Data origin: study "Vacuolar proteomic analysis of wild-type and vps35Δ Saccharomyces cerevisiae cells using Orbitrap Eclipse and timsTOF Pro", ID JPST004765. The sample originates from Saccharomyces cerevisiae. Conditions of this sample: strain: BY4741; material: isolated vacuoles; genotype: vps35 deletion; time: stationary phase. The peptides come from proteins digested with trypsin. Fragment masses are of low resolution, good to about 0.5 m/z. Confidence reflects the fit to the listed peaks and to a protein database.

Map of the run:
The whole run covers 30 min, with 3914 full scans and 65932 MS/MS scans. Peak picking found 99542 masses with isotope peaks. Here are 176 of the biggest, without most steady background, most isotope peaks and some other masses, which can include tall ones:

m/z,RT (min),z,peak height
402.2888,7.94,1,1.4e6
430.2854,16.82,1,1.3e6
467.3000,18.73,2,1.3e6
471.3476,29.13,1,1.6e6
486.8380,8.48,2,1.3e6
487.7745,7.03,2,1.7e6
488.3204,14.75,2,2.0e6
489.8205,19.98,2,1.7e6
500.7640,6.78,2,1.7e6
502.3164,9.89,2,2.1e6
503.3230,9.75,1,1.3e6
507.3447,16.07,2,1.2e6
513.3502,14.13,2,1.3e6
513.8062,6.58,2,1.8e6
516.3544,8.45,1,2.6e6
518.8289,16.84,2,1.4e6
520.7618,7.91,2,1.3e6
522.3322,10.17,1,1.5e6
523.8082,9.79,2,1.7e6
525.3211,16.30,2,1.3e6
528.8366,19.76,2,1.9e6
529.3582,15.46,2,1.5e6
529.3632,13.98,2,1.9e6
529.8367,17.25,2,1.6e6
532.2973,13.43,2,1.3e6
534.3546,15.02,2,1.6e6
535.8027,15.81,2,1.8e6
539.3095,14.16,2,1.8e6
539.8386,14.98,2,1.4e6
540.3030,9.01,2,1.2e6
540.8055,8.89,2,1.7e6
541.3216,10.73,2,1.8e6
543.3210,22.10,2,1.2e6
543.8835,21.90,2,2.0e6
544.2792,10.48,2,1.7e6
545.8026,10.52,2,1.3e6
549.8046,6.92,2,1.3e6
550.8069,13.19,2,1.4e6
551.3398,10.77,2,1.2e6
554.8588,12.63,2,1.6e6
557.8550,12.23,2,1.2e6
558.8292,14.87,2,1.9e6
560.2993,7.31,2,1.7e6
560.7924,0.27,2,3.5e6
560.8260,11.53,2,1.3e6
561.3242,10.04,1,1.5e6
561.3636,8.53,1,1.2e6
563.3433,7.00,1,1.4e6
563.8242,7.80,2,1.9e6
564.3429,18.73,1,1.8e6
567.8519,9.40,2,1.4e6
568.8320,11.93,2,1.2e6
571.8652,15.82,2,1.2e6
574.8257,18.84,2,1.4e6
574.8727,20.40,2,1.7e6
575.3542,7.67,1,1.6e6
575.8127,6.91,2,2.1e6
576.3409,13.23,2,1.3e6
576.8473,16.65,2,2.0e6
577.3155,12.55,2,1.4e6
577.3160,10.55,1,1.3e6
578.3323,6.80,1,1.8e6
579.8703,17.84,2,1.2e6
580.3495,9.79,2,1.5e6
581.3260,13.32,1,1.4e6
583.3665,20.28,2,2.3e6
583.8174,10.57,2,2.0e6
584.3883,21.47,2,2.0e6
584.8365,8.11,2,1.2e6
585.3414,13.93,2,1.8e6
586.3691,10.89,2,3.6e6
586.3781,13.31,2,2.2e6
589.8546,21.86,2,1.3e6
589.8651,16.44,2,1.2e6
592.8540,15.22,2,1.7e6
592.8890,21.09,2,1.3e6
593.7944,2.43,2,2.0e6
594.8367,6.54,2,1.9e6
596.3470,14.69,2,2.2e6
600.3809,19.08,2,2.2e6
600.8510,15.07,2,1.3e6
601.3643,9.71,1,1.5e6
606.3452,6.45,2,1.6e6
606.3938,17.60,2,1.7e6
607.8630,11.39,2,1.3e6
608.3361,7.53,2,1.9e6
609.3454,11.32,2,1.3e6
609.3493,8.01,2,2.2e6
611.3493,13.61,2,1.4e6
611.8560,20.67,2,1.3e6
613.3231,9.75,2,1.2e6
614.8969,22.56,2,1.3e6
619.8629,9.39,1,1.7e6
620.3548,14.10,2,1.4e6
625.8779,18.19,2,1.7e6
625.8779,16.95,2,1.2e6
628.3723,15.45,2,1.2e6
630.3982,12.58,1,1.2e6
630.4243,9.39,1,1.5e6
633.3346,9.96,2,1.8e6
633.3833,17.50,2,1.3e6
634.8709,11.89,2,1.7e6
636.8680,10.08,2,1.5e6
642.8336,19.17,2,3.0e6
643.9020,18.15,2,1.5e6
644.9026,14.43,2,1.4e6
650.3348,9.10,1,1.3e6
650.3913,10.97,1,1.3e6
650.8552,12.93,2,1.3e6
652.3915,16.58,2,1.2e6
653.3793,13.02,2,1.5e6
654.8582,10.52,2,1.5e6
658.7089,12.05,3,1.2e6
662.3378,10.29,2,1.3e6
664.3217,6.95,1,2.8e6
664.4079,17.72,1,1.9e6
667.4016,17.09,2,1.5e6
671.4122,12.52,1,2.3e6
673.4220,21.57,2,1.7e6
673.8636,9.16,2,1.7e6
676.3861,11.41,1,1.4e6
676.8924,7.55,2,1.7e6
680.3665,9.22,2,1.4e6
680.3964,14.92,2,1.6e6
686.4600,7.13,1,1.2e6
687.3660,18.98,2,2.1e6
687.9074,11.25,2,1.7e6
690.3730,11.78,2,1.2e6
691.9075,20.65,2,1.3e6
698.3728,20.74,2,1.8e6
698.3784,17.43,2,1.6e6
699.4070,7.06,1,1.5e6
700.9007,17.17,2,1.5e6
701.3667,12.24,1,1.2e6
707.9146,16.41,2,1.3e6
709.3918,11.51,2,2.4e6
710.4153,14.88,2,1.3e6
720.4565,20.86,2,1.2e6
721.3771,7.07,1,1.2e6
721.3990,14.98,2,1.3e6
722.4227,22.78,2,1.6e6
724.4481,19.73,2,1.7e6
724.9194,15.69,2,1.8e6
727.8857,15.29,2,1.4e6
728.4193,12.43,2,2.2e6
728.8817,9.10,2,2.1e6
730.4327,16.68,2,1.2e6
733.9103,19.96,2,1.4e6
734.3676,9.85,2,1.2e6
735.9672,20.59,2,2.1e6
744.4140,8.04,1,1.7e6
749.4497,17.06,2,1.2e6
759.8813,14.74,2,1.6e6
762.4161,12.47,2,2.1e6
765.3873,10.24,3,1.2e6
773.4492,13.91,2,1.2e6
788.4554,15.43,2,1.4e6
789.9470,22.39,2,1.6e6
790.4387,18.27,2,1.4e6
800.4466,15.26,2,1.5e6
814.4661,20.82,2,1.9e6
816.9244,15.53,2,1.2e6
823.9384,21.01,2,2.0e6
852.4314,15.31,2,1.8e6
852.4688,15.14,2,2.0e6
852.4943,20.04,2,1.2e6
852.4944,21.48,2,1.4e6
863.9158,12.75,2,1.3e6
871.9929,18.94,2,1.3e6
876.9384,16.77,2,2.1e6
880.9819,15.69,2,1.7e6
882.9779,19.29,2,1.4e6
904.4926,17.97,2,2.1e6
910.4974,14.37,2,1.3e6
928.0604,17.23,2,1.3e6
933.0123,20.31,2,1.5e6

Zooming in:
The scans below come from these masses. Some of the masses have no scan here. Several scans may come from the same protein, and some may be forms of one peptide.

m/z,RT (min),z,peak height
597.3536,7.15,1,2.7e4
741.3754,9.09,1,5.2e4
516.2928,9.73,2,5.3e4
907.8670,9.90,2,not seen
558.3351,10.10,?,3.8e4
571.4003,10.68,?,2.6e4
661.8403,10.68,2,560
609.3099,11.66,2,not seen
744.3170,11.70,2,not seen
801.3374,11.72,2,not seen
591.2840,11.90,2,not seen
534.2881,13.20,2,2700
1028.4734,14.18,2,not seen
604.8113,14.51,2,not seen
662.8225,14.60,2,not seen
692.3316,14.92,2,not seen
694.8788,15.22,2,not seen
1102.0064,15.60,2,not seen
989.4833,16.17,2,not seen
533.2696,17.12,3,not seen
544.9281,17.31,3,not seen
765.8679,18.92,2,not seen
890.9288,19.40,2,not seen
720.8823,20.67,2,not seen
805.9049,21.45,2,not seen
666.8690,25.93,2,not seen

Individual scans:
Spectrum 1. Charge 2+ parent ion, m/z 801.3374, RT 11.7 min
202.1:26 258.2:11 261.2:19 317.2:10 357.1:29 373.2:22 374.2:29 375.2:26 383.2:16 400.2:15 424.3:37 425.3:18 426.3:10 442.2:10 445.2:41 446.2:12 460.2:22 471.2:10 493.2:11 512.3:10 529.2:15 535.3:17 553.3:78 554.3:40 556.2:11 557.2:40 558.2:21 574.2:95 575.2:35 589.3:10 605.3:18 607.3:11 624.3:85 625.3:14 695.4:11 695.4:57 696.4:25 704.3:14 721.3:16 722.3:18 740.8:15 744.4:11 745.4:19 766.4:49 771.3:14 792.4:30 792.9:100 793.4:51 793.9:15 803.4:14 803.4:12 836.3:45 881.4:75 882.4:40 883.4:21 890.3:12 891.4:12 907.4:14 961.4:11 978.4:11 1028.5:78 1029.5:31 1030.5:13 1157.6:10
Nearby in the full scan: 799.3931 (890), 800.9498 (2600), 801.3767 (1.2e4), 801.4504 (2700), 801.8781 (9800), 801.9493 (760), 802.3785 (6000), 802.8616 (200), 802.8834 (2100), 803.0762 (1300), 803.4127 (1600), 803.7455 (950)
Best match: NSGDAEFDAAAEYNK 99%
Source protein: Monothiol glutaredoxin-7 (GRX7, P38068)
Ion assignments: 202.1 b2; 261.2 y2; 357.1 b4-NH3; 374.2 b4; 424.3 y3; 445.2 b5; 446.2 b5 M+1; 535.3 y4-H2O; 553.3 y4; 556.2 b6-H2O; 557.2 b6-NH3; 574.2 b6; 575.2 b6 M+1; 607.3 y5-NH3; 624.3 y5; 625.3 y5 M+1; 695.4 y6; 696.4 y6 M+1; 704.3 b7-NH3; 721.3 b7; 744.4 y14 2+; 766.4 y7; 792.4 parent-H2O 2+; 836.3 b8; 881.4 y8; 882.4 y8 M+1; 890.3 b9-NH3; 907.4 b9; 961.4 b10-NH3; 978.4 b10; 1028.5 y9; 1029.5 y9 M+1; 1157.6 y10

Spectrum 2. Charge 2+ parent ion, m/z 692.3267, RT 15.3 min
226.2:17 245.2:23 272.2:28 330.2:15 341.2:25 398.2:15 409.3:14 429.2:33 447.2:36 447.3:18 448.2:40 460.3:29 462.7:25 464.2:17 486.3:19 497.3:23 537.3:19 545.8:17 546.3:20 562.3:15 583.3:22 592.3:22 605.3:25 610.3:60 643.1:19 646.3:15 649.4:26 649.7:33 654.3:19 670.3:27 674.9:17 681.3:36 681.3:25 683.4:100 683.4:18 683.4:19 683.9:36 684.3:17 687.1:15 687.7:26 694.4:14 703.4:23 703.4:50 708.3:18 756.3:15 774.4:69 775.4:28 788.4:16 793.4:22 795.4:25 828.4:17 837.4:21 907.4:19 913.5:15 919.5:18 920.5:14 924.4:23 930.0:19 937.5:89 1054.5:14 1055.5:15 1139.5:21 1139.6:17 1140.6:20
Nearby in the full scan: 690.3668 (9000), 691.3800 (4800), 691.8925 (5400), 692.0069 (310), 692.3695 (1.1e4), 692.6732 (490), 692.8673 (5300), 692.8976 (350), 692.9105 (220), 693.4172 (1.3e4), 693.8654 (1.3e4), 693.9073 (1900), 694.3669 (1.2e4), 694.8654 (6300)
Best match: PFSDYANELEAK 99%
Source protein: ATP-dependent RNA helicase DBP6 (DBP6, P53734)
Ion assignments: 245.2 b2; 330.2 y3-NH3; 429.2 b4-H2O; 447.2 b4; 460.3 y4; 592.3 b5-H2O; 610.3 b5; 681.3 b6; 683.4 parent-H2O 2+; 703.4 y6; 774.4 y7; 775.4 y7 M+1; 795.4 b7; 907.4 b8-NH3; 919.5 y8-H2O; 924.4 b8; 937.5 y8; 1139.5 y10

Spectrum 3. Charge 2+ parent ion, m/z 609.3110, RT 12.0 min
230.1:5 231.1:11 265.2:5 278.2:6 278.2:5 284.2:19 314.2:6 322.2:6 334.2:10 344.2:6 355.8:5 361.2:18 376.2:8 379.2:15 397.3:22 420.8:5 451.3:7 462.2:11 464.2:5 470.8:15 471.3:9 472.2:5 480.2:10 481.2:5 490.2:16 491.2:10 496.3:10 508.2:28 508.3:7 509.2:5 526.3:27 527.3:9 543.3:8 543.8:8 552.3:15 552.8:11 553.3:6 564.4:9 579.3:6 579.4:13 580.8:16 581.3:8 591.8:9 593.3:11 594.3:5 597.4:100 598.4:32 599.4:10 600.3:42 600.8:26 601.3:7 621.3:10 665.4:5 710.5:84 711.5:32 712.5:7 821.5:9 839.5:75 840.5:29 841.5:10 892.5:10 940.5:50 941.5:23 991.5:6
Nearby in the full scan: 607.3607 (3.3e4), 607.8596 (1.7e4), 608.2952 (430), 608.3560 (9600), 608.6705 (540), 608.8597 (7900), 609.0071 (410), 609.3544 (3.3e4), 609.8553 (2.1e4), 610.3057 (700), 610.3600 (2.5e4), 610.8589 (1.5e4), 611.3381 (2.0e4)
Best match: GGYTEIAELHK 99%
Source protein: Monothiol glutaredoxin-7 (GRX7, P38068)
Ion assignments: 278.2 b3; 284.2 y2; 355.8 y6 2+; 361.2 b4-H2O; 379.2 b4; 397.3 y3; 470.8 y8 2+; 480.2 a5; 490.2 b5-H2O; 508.2 b5; 526.3 y4; 527.3 y4 M+1; 543.3 y9-H2O 2+; 552.3 y9 2+; 579.4 y5-H2O; 580.8 y10 2+; 593.3 a6; 597.4 y5; 598.4 y5 M+1; 600.3 parent-H2O 2+; 621.3 b6; 710.5 y6; 711.5 y6 M+1; 821.5 b8 or y7-H2O; 839.5 y7; 840.5 y7 M+1; 940.5 y8; 941.5 y8 M+1

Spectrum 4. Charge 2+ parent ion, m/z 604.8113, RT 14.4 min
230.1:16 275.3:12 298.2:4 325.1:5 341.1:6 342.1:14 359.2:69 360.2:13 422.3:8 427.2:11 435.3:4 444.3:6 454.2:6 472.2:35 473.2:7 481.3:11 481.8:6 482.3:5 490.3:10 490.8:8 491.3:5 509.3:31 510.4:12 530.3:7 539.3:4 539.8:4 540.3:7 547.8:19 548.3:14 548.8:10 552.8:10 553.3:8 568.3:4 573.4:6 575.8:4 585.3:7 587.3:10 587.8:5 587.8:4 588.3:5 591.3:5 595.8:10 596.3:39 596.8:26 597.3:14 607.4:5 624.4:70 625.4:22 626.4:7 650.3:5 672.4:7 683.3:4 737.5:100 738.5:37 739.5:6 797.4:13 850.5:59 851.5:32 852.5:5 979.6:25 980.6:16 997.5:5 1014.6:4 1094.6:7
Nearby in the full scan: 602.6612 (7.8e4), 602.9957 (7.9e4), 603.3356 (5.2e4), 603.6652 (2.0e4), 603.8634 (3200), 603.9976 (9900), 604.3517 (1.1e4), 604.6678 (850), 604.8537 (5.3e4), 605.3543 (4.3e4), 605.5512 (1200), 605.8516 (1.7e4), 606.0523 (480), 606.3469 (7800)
Best match: NDELLDSFKK 99%
Source protein: Monothiol glutaredoxin-7 (GRX7, P38068)
Ion assignments: 230.1 b2; 275.3 y2; 341.1 b3-H2O; 342.1 b3-NH3; 359.2 b3; 360.2 b3 M+1; 422.3 y3; 444.3 a4; 454.2 b4-H2O; 472.2 b4; 473.2 b4 M+1; 481.3 y8-H2O 2+; 490.3 y8 2+; 509.3 y4; 510.4 y4 M+1; 547.8 y9 2+; 568.3 b5-NH3; 585.3 b5; 595.8 parent-H2O 2+; 607.4 y5-NH3; 624.4 y5; 625.4 y5 M+1; 672.4 a6; 683.3 b6-NH3; 737.5 y6; 738.5 y6 M+1; 850.5 y7; 851.5 y7 M+1; 979.6 y8; 980.6 y8 M+1; 1094.6 y9

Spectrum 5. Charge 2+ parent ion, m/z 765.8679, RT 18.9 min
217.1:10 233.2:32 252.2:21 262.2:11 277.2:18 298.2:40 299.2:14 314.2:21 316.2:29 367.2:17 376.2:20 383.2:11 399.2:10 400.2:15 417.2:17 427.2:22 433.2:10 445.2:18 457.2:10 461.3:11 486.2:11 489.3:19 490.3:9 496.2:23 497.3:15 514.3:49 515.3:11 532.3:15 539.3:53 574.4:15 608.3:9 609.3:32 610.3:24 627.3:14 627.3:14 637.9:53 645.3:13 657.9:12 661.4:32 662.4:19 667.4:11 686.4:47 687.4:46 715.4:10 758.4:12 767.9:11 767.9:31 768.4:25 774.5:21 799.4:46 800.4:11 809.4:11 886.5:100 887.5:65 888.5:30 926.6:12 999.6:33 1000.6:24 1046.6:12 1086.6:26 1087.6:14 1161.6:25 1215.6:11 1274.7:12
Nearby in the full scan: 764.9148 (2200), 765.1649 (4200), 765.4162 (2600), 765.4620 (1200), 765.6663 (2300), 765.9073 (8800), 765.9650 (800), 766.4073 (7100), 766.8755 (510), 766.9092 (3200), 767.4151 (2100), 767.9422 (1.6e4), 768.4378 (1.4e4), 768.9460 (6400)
Best match: ESVESISLFYNDK 99%
Source protein: Mannosyl phosphorylinositol ceramide synthase regulatory protein CSG2 (CSG2, P35206)
Ion assignments: 217.1 b2; 262.2 y2; 298.2 b3-H2O; 316.2 b3; 376.2 y3; 400.2 y6 2+; 417.2 a4; 427.2 b4-H2O; 445.2 b4; 514.3 b5-H2O; 515.3 b5-H2O M+1; 532.3 b5; 539.3 y4; 608.3 y10 2+; 627.3 b6-H2O; 645.3 b6; 657.9 y11 2+; 686.4 y5; 799.4 y6; 800.4 y6 M+1; 886.5 y7; 887.5 y7 M+1; 999.6 y8; 1000.6 y8 M+1; 1086.6 y9; 1087.6 y9 M+1; 1215.6 y10

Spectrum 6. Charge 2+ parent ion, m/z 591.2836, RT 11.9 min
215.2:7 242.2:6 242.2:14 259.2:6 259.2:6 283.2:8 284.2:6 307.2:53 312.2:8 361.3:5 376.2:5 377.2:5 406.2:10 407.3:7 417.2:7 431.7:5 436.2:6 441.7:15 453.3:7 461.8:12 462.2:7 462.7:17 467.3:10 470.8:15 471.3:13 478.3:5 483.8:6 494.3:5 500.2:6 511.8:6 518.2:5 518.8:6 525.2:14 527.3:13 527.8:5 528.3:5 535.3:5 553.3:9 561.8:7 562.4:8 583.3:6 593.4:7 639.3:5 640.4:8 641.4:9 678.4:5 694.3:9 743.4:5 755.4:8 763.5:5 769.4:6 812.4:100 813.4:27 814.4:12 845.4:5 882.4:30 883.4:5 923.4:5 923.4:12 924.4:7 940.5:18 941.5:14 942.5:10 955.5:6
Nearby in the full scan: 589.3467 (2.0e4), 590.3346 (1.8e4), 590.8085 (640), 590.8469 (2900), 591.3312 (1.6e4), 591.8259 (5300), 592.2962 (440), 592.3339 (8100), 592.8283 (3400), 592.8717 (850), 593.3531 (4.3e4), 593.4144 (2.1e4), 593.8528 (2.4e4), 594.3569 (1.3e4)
Best match: GAIQGDSFVC[+57.0215]K 99%
Source protein: Cell wall protein ECM33 (ECM33, P38248)
Ion assignments: 242.2 b3; 307.2 y2; 406.2 y3; 461.8 y8-H2O 2+; 470.8 y8 2+; 525.2 b6-NH3; 527.3 y9 2+; 535.3 y4-H2O; 553.3 y4; 640.4 y5; 755.4 y6; 812.4 y7; 813.4 y7 M+1; 923.4 y8-NH3; 924.4 y8-NH3 M+1; 940.5 y8

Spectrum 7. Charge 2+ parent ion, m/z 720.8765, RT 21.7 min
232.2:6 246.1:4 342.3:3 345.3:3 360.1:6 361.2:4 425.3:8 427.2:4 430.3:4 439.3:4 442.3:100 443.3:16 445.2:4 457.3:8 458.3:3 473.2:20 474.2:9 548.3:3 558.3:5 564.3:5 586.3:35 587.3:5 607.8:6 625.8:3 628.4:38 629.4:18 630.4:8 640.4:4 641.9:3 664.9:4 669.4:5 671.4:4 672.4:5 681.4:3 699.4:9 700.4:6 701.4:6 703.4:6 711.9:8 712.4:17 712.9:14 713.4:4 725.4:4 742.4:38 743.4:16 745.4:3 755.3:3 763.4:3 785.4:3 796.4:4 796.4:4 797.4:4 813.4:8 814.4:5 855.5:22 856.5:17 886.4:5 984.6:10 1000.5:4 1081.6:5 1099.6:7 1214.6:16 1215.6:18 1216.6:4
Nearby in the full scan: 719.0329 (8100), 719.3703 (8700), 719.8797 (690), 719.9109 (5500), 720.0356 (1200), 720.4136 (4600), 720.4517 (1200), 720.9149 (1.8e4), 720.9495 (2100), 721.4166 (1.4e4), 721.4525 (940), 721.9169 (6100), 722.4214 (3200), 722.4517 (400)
Best match: LIDDELNWPLGR 99%
Source protein: Transmembrane E3 ubiquitin-protein ligase 1 (TUL1, P36096)
Ion assignments: 232.2 y2; 342.3 b3; 345.3 y3; 425.3 y4-NH3; 439.3 b4-H2O; 442.3 y4; 443.3 y4 M+1; 457.3 b4; 458.3 b4 M+1; 558.3 a5; 586.3 b5; 587.3 b5 M+1; 607.8 y10 2+; 628.4 y5; 629.4 y5 M+1; 671.4 a6; 681.4 b6-H2O; 699.4 b6; 711.9 parent-H2O 2+; 725.4 y6-NH3; 742.4 y6; 743.4 y6 M+1; 785.4 a7; 796.4 b7-NH3; 813.4 b7; 814.4 b7 M+1; 855.5 y7; 984.6 y8; 1081.6 y9-H2O; 1099.6 y9; 1214.6 y10

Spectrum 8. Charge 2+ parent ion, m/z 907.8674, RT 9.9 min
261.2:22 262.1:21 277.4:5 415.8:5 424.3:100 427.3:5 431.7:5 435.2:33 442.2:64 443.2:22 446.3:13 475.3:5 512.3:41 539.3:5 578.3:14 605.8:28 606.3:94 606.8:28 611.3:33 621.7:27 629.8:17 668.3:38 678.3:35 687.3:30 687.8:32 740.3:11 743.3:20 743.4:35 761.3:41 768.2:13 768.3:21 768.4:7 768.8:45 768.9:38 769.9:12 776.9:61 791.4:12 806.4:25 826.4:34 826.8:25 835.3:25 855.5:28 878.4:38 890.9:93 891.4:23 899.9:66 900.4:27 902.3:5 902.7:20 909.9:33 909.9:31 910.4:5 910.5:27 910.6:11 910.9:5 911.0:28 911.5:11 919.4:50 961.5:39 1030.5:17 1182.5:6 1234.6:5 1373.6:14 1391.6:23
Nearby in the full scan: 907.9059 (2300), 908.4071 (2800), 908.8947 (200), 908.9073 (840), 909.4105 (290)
Best match: YDYYYQNHEDYNK 99%
Source protein: Meiotic sister-chromatid recombination protein 3 (MSC3, Q05812)
Ion assignments: 261.2 y2; 424.3 y3; 442.2 b3; 443.2 b3 M+1; 539.3 y4; 605.8 y9 2+; 668.3 y5; 687.3 y10 2+; 740.3 a5; 768.3 b5; 768.8 y11 2+; 826.4 y12 2+; 878.4 b6-H2O; 902.3 y7-NH3; 919.4 y7; 1030.5 y8-NH3; 1373.6 y10; 1391.6 b10

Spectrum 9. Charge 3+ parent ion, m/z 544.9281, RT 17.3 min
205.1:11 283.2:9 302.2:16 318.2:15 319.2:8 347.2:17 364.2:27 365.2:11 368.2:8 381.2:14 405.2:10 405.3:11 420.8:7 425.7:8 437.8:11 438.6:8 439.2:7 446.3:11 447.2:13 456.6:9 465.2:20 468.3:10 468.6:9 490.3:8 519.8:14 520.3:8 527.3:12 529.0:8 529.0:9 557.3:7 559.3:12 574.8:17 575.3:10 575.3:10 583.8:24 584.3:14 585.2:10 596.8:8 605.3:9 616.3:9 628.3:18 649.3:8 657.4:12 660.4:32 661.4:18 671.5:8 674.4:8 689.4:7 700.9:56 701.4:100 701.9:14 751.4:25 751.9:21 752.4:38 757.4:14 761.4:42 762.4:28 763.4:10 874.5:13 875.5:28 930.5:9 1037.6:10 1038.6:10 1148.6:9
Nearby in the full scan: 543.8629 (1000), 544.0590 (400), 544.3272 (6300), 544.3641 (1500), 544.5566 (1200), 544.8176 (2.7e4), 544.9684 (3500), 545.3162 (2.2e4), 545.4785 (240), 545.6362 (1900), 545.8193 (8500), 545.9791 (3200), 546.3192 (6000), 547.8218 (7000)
Best match: MTSFEYLTTHQFK 99%
Source protein: Glycerophosphocholine acyltransferase 1 (GPC1, P48236)
Ion assignments: 205.1 a2; 302.2 b3-H2O; 381.2 y6 2+; 405.3 y3-NH3; 437.8 y7 2+; 439.2 a4; 529.0 b9-H2O 2+; 559.3 y4; 583.8 y9 2+; 657.4 y10 2+; 660.4 y5; 661.4 y5 M+1; 700.9 y11 2+; 751.4 y12 2+; 761.4 y6; 874.5 y7; 1037.6 y8

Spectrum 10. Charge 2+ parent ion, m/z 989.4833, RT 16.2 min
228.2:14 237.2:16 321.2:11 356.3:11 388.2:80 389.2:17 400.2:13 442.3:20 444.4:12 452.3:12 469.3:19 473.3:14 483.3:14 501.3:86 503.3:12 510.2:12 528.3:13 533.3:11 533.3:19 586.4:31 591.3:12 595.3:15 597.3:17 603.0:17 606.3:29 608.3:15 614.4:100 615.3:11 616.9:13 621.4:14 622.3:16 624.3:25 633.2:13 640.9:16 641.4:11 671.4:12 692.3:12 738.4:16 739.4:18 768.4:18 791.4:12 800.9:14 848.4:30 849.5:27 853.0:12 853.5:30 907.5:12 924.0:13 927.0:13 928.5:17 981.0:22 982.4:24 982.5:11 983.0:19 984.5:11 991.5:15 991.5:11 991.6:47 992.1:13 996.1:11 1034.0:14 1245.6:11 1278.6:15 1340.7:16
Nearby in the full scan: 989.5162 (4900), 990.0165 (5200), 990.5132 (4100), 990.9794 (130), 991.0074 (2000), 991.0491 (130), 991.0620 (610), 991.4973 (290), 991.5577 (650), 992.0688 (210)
Best match: C[+57.0215]LNLISDSNINNSSVAEK 90%
Source protein: SWI/SNF complex subunit SWI3 (SWI3, P32591)
Ion assignments: 388.2 b3; 389.2 b3 M+1; 473.3 a4; 483.3 b4-H2O; 501.3 b4; 533.3 y5; 586.4 a5; 597.3 b5-NH3; 614.4 b5; 615.3 b5 M+1; 739.4 y14 2+; 848.4 y8; 853.0 y16 2+; 1340.7 b12-H2O

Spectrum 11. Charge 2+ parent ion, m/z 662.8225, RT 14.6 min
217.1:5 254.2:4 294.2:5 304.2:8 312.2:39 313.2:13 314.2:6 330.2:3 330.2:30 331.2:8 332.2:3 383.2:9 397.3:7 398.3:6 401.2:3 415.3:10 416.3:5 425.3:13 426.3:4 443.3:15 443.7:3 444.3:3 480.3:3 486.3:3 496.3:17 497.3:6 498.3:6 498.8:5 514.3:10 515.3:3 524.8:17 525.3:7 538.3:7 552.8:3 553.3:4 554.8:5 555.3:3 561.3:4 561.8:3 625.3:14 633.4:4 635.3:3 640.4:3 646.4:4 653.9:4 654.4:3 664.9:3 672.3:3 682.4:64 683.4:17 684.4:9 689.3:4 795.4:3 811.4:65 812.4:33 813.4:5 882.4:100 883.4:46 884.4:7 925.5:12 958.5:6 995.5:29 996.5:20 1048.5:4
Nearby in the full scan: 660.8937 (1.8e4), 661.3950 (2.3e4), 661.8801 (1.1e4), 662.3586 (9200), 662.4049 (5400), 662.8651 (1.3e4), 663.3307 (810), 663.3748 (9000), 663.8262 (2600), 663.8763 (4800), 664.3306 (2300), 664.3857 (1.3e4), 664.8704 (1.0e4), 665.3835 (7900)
Best match: ESIIAEGSFSER 99%
Source protein: Lethal(2) giant larvae protein homolog SRO7 (SRO7, Q12038)
Ion assignments: 217.1 b2; 304.2 y2; 312.2 b3-H2O; 330.2 b3; 415.3 a4; 425.3 b4-H2O; 443.3 b4; 486.3 a5; 496.3 b5-H2O; 498.3 y9 2+; 514.3 b5; 515.3 b5 M+1; 538.3 y4; 554.8 y10 2+; 625.3 y5; 653.9 parent-H2O 2+; 682.4 y6; 683.4 y6 M+1; 811.4 y7; 812.4 y7 M+1; 882.4 y8; 883.4 y8 M+1; 995.5 y9; 996.5 y9 M+1

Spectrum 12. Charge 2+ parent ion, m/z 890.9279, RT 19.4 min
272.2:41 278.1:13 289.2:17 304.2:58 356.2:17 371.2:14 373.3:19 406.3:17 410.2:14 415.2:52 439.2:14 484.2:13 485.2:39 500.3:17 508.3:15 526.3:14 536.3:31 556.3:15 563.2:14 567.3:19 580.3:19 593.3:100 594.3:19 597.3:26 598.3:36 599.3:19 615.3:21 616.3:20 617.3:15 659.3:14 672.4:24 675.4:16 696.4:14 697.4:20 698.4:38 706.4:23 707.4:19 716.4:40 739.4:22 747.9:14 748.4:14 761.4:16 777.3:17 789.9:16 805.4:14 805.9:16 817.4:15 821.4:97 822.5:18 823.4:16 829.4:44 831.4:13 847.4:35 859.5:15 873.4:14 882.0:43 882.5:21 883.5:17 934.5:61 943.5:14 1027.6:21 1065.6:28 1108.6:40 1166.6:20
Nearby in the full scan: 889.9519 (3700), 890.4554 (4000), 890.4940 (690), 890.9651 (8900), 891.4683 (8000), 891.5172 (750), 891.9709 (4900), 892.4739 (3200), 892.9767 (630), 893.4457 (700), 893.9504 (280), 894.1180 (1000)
Best match: GDNQSLTMIDLGYTPR 99%
Source protein: Lethal(2) giant larvae protein homolog SRO7 (SRO7, Q12038)
Ion assignments: 272.2 y2; 356.2 y3-NH3; 373.3 y3; 415.2 b4; 484.2 b5-H2O; 485.2 b5-NH3; 536.3 y4; 593.3 y5; 594.3 y5 M+1; 597.3 b6-H2O; 598.3 b6-NH3; 599.3 b6-NH3 M+1; 615.3 b6; 698.4 b7-H2O; 706.4 y6; 716.4 b7; 747.9 y13 2+; 821.4 y7; 822.5 y7 M+1; 829.4 b8-H2O; 847.4 b8; 882.0 parent-H2O 2+; 934.5 y8; 943.5 b9-NH3; 1065.6 y9; 1166.6 y10

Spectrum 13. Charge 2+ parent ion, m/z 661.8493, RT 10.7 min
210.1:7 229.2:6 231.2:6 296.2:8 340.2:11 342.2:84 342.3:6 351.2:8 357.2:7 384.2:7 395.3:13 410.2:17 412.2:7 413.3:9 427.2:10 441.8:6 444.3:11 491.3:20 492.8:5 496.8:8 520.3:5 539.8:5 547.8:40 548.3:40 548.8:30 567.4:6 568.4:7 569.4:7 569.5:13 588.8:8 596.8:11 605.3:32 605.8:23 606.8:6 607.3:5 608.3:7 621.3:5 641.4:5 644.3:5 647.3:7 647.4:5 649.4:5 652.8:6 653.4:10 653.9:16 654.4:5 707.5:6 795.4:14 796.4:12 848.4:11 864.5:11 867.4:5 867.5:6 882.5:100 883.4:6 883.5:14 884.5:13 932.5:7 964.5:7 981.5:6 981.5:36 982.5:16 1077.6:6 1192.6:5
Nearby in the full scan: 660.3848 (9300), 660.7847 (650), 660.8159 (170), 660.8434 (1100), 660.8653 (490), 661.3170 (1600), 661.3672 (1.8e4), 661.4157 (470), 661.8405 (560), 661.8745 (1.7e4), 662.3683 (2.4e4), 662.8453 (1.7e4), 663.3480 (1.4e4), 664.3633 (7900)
Best match: IDLVSNNKYEK 99%
Source protein: Transmembrane E3 ubiquitin-protein ligase 1 (TUL1, P36096)
Ion assignments: 229.2 b2; 342.2 b3; 413.3 a4; 441.8 y7 2+; 491.3 y8 2+; 547.8 y9 2+; 567.4 y4; 605.3 y10 2+; 652.8 parent-H2O 2+; 795.4 y6; 864.5 y7-H2O; 867.5 b8-NH3; 882.5 y7; 883.4 y7 M+1; 964.5 y8-NH3; 981.5 y8; 982.5 y8 M+1; 1077.6 y9-NH3; 1192.6 y10-NH3

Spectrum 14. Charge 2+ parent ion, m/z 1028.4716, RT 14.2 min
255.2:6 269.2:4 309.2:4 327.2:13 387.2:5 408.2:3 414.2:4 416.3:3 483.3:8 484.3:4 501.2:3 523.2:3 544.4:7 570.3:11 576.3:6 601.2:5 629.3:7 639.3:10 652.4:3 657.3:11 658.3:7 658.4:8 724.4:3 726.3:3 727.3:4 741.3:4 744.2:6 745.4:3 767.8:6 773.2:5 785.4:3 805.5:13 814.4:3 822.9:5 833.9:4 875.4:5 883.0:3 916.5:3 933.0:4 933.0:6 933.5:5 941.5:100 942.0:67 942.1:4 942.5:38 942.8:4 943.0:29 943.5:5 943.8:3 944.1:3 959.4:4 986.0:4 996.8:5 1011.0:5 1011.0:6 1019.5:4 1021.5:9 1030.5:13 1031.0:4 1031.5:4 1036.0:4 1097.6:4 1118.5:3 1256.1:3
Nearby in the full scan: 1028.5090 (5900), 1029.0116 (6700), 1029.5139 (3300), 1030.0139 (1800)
Best match: SSPGGDGVSSQYEFNQLQR 99%
Source protein: Transmembrane E3 ubiquitin-protein ligase 1 (TUL1, P36096)
Ion assignments: 416.3 y3; 483.3 b6-H2O; 501.2 b6; 544.4 y4; 629.3 a8; 639.3 b8-H2O; 657.3 b8; 658.4 y5; 726.3 b9-H2O; 805.5 y6; 916.5 y7-H2O; 941.5 y17 2+; 959.4 b11; 1019.5 parent-H2O 2+; 1097.6 y8

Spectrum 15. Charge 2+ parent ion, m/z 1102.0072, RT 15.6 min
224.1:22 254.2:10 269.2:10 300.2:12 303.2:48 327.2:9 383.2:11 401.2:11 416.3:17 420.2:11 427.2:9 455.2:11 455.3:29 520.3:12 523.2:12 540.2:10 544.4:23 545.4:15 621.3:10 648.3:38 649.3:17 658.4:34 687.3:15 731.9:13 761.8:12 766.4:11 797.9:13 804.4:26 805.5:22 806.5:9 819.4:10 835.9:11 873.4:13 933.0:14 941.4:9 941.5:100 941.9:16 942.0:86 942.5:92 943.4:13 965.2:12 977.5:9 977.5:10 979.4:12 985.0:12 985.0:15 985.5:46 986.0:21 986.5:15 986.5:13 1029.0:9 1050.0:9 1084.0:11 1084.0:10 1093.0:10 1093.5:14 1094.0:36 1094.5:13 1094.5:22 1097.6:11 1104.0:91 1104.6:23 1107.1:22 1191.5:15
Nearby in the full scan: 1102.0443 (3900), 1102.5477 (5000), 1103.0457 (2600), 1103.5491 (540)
Compared with scan 14, this peptide measures about 147.07 Da heavier. Recurring here: scan 14's y3, y4, y5, y6, y8 and y17 2+. Moved by the same mass: that scan's b6 to 648.3 (b7 here), b8 to 804.4 (b9 here).
Best match: FSSPGGDGVSSQYEFNQLQR 99%
Source protein: Transmembrane E3 ubiquitin-protein ligase 1 (TUL1, P36096)
Ion assignments: 303.2 y2; 401.2 b4-H2O; 416.3 y3; 544.4 y4; 648.3 b7; 649.3 b7 M+1; 658.4 y5; 687.3 b8-H2O; 804.4 b9; 805.5 y6; 806.5 y6 M+1; 835.9 y14 2+; 873.4 b10-H2O; 941.5 y17 2+; 985.0 y18 2+; 1093.0 parent-H2O 2+; 1097.6 y8

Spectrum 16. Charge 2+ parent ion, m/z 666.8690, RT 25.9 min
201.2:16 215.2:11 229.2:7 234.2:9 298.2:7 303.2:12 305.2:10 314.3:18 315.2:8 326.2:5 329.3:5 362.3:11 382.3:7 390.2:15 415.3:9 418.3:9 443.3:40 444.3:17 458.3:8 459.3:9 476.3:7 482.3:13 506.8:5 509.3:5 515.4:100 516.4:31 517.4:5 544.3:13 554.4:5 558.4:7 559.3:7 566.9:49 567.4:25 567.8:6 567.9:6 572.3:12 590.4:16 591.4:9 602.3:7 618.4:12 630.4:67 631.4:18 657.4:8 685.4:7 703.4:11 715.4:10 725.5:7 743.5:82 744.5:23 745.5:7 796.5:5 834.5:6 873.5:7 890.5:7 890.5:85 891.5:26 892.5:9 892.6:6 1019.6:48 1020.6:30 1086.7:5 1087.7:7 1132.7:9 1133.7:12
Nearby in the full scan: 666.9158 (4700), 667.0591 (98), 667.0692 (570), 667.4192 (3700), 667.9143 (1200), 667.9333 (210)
Best match: SLLEFLDPIASK 90%
Source protein: Glycerophosphocholine acyltransferase 1 (GPC1, P48236)
Ion assignments: 201.2 b2; 234.2 y2; 305.2 y3; 314.3 b3; 415.3 a4; 418.3 y4; 443.3 b4; 515.4 y5; 516.4 y5 M+1; 566.9 y10 2+; 572.3 b5-H2O; 590.4 b5; 630.4 y6; 631.4 y6 M+1; 685.4 b6-H2O; 703.4 b6; 725.5 y7-H2O; 743.5 y7; 744.5 y7 M+1; 873.5 y8-NH3; 890.5 y8; 891.5 y8 M+1; 1019.6 y9; 1020.6 y9 M+1; 1132.7 y10

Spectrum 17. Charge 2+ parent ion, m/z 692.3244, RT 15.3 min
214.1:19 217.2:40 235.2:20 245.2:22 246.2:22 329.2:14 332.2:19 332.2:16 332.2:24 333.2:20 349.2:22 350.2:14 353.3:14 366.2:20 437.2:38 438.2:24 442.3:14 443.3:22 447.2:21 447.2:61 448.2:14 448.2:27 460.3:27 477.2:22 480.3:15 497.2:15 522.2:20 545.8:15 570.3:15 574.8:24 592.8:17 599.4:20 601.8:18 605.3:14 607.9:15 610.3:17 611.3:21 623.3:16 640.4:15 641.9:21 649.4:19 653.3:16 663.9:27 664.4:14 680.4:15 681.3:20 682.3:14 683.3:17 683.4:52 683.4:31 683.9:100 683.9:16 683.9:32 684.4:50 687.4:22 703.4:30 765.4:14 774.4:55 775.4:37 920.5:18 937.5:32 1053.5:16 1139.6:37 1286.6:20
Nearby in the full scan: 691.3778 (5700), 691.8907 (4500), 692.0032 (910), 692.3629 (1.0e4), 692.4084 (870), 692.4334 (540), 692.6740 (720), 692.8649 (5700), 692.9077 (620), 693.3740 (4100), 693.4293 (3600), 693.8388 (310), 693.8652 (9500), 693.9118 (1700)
The same precursor as scan 2 and at about the same time. Recurring here: that scan's b4, b5, b6, y4, y6, y7, y8 and y10.
Best match: PFSDYANELEAK 99%
Source protein: ATP-dependent RNA helicase DBP6 (DBP6, P53734)
Ion assignments: 217.2 a2; 245.2 b2; 329.2 y3-H2O; 332.2 b3; 442.3 y4-H2O; 443.3 y4-NH3; 447.2 b4; 448.2 b4 M+1; 460.3 y4; 570.3 y10 2+; 610.3 b5; 653.3 a6; 681.3 b6; 683.4 parent-H2O 2+; 703.4 y6; 774.4 y7; 920.5 y8-NH3; 937.5 y8; 1139.6 y10; 1286.6 y11

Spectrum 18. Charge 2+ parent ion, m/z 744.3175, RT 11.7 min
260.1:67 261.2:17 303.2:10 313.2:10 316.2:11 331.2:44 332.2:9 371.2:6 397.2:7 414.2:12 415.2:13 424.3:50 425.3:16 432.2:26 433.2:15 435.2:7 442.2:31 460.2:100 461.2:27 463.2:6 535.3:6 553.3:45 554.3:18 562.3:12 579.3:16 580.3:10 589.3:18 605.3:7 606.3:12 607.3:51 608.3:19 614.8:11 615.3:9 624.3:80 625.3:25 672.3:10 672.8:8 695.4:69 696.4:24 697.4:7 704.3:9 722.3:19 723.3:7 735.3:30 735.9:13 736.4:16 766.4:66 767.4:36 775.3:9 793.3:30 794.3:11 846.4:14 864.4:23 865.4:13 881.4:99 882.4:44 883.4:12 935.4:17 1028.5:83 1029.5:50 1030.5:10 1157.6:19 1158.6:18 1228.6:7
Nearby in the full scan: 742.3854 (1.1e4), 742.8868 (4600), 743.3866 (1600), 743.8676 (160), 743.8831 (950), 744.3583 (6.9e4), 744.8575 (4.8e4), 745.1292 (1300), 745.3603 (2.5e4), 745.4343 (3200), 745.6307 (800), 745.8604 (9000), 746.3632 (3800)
Relative to scan 1, this peptide measures about 114.04 Da lighter. Shared peaks include that scan's y3, y4, y5, y6, y7, y8, y9 and y10. Moved by the same mass: scan 1's b4 to 260.1 (b3 here), b5 to 331.2 (b4 here), b6 to 460.2 (b5 here), b7 to 607.3 (b6 here), b8 to 722.3 (b7 here).
Best match: SGDAEFDAAAEYNK 99%
Source protein: Monothiol glutaredoxin-7 (GRX7, P38068)
Ion assignments: 260.1 b3; 261.2 y2; 303.2 a4; 313.2 b4-H2O; 331.2 b4; 424.3 y3; 425.3 y3 M+1; 432.2 a5; 442.2 b5-H2O; 460.2 b5; 461.2 b5 M+1; 535.3 y4-H2O; 553.3 y4; 554.3 y4 M+1; 579.3 a6 or y10 2+; 589.3 b6-H2O; 606.3 y5-H2O; 607.3 b6; 608.3 b6 M+1; 614.8 y11 2+; 624.3 y5; 625.3 y5 M+1; 672.3 y12 2+; 695.4 y6; 696.4 y6 M+1; 704.3 b7-H2O; 722.3 b7; 723.3 b7 M+1; 735.3 parent-H2O 2+; 766.4 y7; 767.4 y7 M+1; 775.3 b8-H2O; 793.3 b8; 794.3 b8 M+1; 846.4 b9-H2O; 864.4 b9; 865.4 b9 M+1; 881.4 y8; 882.4 y8 M+1; 935.4 b10; 1028.5 y9; 1029.5 y9 M+1; 1157.6 y10; 1158.6 y10 M+1; 1228.6 y11

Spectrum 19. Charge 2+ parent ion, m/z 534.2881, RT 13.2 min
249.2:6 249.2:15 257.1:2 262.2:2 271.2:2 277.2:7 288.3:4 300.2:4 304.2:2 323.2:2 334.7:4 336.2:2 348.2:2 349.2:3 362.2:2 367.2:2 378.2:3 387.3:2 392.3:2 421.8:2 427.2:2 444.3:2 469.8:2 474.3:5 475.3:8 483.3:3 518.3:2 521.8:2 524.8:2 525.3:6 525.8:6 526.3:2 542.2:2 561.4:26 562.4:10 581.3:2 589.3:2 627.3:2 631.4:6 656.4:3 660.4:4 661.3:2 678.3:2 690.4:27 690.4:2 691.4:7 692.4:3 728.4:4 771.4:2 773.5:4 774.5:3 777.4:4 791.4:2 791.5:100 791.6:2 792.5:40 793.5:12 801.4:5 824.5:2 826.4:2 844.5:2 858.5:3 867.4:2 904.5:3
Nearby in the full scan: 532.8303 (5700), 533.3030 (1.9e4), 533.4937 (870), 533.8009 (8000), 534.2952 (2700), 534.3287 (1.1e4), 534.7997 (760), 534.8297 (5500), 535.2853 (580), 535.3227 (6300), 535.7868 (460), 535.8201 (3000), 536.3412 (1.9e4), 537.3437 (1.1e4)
Best match: YITESSVLR 99%
Source protein: Lethal(2) giant larvae protein homolog SRO7 (SRO7, Q12038)
Ion assignments: 249.2 a2; 277.2 b2; 288.3 y2; 378.2 b3; 387.3 y3; 474.3 y4; 561.4 y5; 562.4 y5 M+1; 690.4 y6; 773.5 y7-H2O; 791.5 y7; 904.5 y8

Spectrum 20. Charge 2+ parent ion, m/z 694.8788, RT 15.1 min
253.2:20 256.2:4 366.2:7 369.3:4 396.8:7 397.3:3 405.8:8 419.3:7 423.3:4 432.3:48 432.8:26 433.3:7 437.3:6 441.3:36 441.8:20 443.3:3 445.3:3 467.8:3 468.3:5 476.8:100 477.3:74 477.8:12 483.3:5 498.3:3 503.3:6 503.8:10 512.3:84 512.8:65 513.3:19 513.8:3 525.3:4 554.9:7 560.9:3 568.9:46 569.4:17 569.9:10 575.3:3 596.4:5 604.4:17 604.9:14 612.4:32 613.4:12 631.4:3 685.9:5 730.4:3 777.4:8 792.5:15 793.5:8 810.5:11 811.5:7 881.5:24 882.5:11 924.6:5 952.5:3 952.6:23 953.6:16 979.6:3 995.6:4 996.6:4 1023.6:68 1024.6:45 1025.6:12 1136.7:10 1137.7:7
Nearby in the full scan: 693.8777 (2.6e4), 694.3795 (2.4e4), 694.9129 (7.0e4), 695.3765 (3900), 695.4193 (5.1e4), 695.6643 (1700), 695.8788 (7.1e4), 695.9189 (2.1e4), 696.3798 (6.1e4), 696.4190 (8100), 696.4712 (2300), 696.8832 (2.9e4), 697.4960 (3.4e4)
Best match: no peptide assigned

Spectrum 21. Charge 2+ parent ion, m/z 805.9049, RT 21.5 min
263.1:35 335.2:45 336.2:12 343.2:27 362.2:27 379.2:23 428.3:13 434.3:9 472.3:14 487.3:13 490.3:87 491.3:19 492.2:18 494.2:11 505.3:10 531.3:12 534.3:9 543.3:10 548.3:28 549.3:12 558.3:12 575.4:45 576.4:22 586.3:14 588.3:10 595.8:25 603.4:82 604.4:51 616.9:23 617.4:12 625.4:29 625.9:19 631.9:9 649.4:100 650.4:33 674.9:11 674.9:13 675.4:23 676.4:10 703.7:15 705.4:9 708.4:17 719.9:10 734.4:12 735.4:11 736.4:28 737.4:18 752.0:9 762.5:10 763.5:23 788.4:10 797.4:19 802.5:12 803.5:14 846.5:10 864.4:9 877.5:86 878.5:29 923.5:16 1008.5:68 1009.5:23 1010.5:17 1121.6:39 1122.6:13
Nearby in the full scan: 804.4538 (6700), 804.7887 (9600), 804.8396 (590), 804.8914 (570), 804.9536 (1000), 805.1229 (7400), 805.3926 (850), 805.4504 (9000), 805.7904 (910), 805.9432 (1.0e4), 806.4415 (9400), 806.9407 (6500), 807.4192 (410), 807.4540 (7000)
Best match: FDVQLMDITNVTSK 99%
Source protein: Lethal(2) giant larvae protein homolog SRO7 (SRO7, Q12038)
Ion assignments: 263.1 b2; 335.2 y3; 362.2 b3; 434.3 y4; 472.3 b4-H2O; 490.3 b4; 491.3 b4 M+1; 531.3 y5-NH3; 548.3 y5; 549.3 y5 M+1; 575.4 a5; 586.3 b5-NH3; 603.4 b5; 625.4 y11 2+; 649.4 y6; 650.4 y6 M+1; 674.9 y12 2+; 734.4 b6; 762.5 y7; 877.5 y8; 878.5 y8 M+1; 1008.5 y9; 1009.5 y9 M+1; 1121.6 y10; 1122.6 y10 M+1

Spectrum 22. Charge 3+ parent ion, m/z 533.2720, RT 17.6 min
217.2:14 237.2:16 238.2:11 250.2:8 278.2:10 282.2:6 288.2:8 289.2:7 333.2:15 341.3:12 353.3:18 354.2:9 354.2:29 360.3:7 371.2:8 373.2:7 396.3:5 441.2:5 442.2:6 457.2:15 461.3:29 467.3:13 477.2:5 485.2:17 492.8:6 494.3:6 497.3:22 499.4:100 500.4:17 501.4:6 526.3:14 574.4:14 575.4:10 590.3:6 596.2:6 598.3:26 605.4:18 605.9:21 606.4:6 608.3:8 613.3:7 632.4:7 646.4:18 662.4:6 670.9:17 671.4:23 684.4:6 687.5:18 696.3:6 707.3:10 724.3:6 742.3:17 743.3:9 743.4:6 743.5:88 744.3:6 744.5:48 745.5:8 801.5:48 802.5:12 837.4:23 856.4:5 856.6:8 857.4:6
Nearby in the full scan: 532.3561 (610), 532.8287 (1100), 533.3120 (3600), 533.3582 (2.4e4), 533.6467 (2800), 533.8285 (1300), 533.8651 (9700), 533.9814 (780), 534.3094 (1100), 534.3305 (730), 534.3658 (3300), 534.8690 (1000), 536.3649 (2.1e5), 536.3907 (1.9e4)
Best match: EQMSEHIPFPIAAK 99%
Source protein: Lethal(2) giant larvae protein homolog SRO7 (SRO7, Q12038)
Ion assignments: 250.2 y5 2+; 371.2 b3-H2O; 497.3 y9 2+; 499.4 y5; 500.4 y5 M+1; 605.4 y11 2+ or b5; 646.4 y6; 670.9 y12 2+; 724.3 b6-H2O; 742.3 b6; 743.3 b6 M+1; 743.5 y7; 744.3 y7 M+1; 837.4 b7-H2O; 856.6 y8

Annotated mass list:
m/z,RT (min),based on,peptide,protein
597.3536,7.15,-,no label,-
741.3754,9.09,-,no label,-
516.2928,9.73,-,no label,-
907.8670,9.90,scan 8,YDYYYQNHEDYNK,MSC3
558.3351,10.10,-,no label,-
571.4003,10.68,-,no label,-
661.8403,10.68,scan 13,IDLVSNNKYEK,TUL1
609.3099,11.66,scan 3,GGYTEIAELHK,GRX7
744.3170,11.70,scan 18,SGDAEFDAAAEYNK,GRX7
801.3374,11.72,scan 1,NSGDAEFDAAAEYNK,GRX7
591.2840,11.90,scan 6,GAIQGDSFVC[+57.0215]K,ECM33
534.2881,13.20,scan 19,YITESSVLR,SRO7
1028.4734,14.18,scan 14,SSPGGDGVSSQYEFNQLQR,TUL1
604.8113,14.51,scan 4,NDELLDSFKK,GRX7
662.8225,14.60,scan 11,ESIIAEGSFSER,SRO7
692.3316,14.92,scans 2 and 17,PFSDYANELEAK,DBP6
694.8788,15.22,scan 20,no label,-
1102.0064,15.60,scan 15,FSSPGGDGVSSQYEFNQLQR,TUL1
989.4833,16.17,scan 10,C[+57.0215]LNLISDSNINNSSVAEK,SWI3
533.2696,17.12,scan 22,EQMSEHIPFPIAAK,SRO7
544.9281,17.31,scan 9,MTSFEYLTTHQFK,GPC1
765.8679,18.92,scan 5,ESVESISLFYNDK,CSG2
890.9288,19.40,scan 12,GDNQSLTMIDLGYTPR,SRO7
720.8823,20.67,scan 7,LIDDELNWPLGR,TUL1
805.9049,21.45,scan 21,FDVQLMDITNVTSK,SRO7
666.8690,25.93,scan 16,SLLEFLDPIASK,GPC1

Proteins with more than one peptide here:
- Scans 1, 3, 4 and 18: 4 peptides of Monothiol glutaredoxin-7 (GRX7, P38068). These scans cover residues 79-93 and 166-186 of its 203 residues.
- Scans 7, 13, 14 and 15: 4 peptides of Transmembrane E3 ubiquitin-protein ligase 1 (TUL1, P36096). These scans cover residues 19-38, 137-147 and 342-353 of its 758 residues.
- Scans 9 and 16: 2 peptides of Glycerophosphocholine acyltransferase 1 (GPC1, P48236). These scans cover residues 21-32 and 296-308 of its 432 residues.
- Scans 11, 12, 19, 21 and 22: 5 peptides of Lethal(2) giant larvae protein homolog SRO7 (SRO7, Q12038). These scans cover residues 360-375, 727-740, 846-868 and 946-957 of its 1033 residues.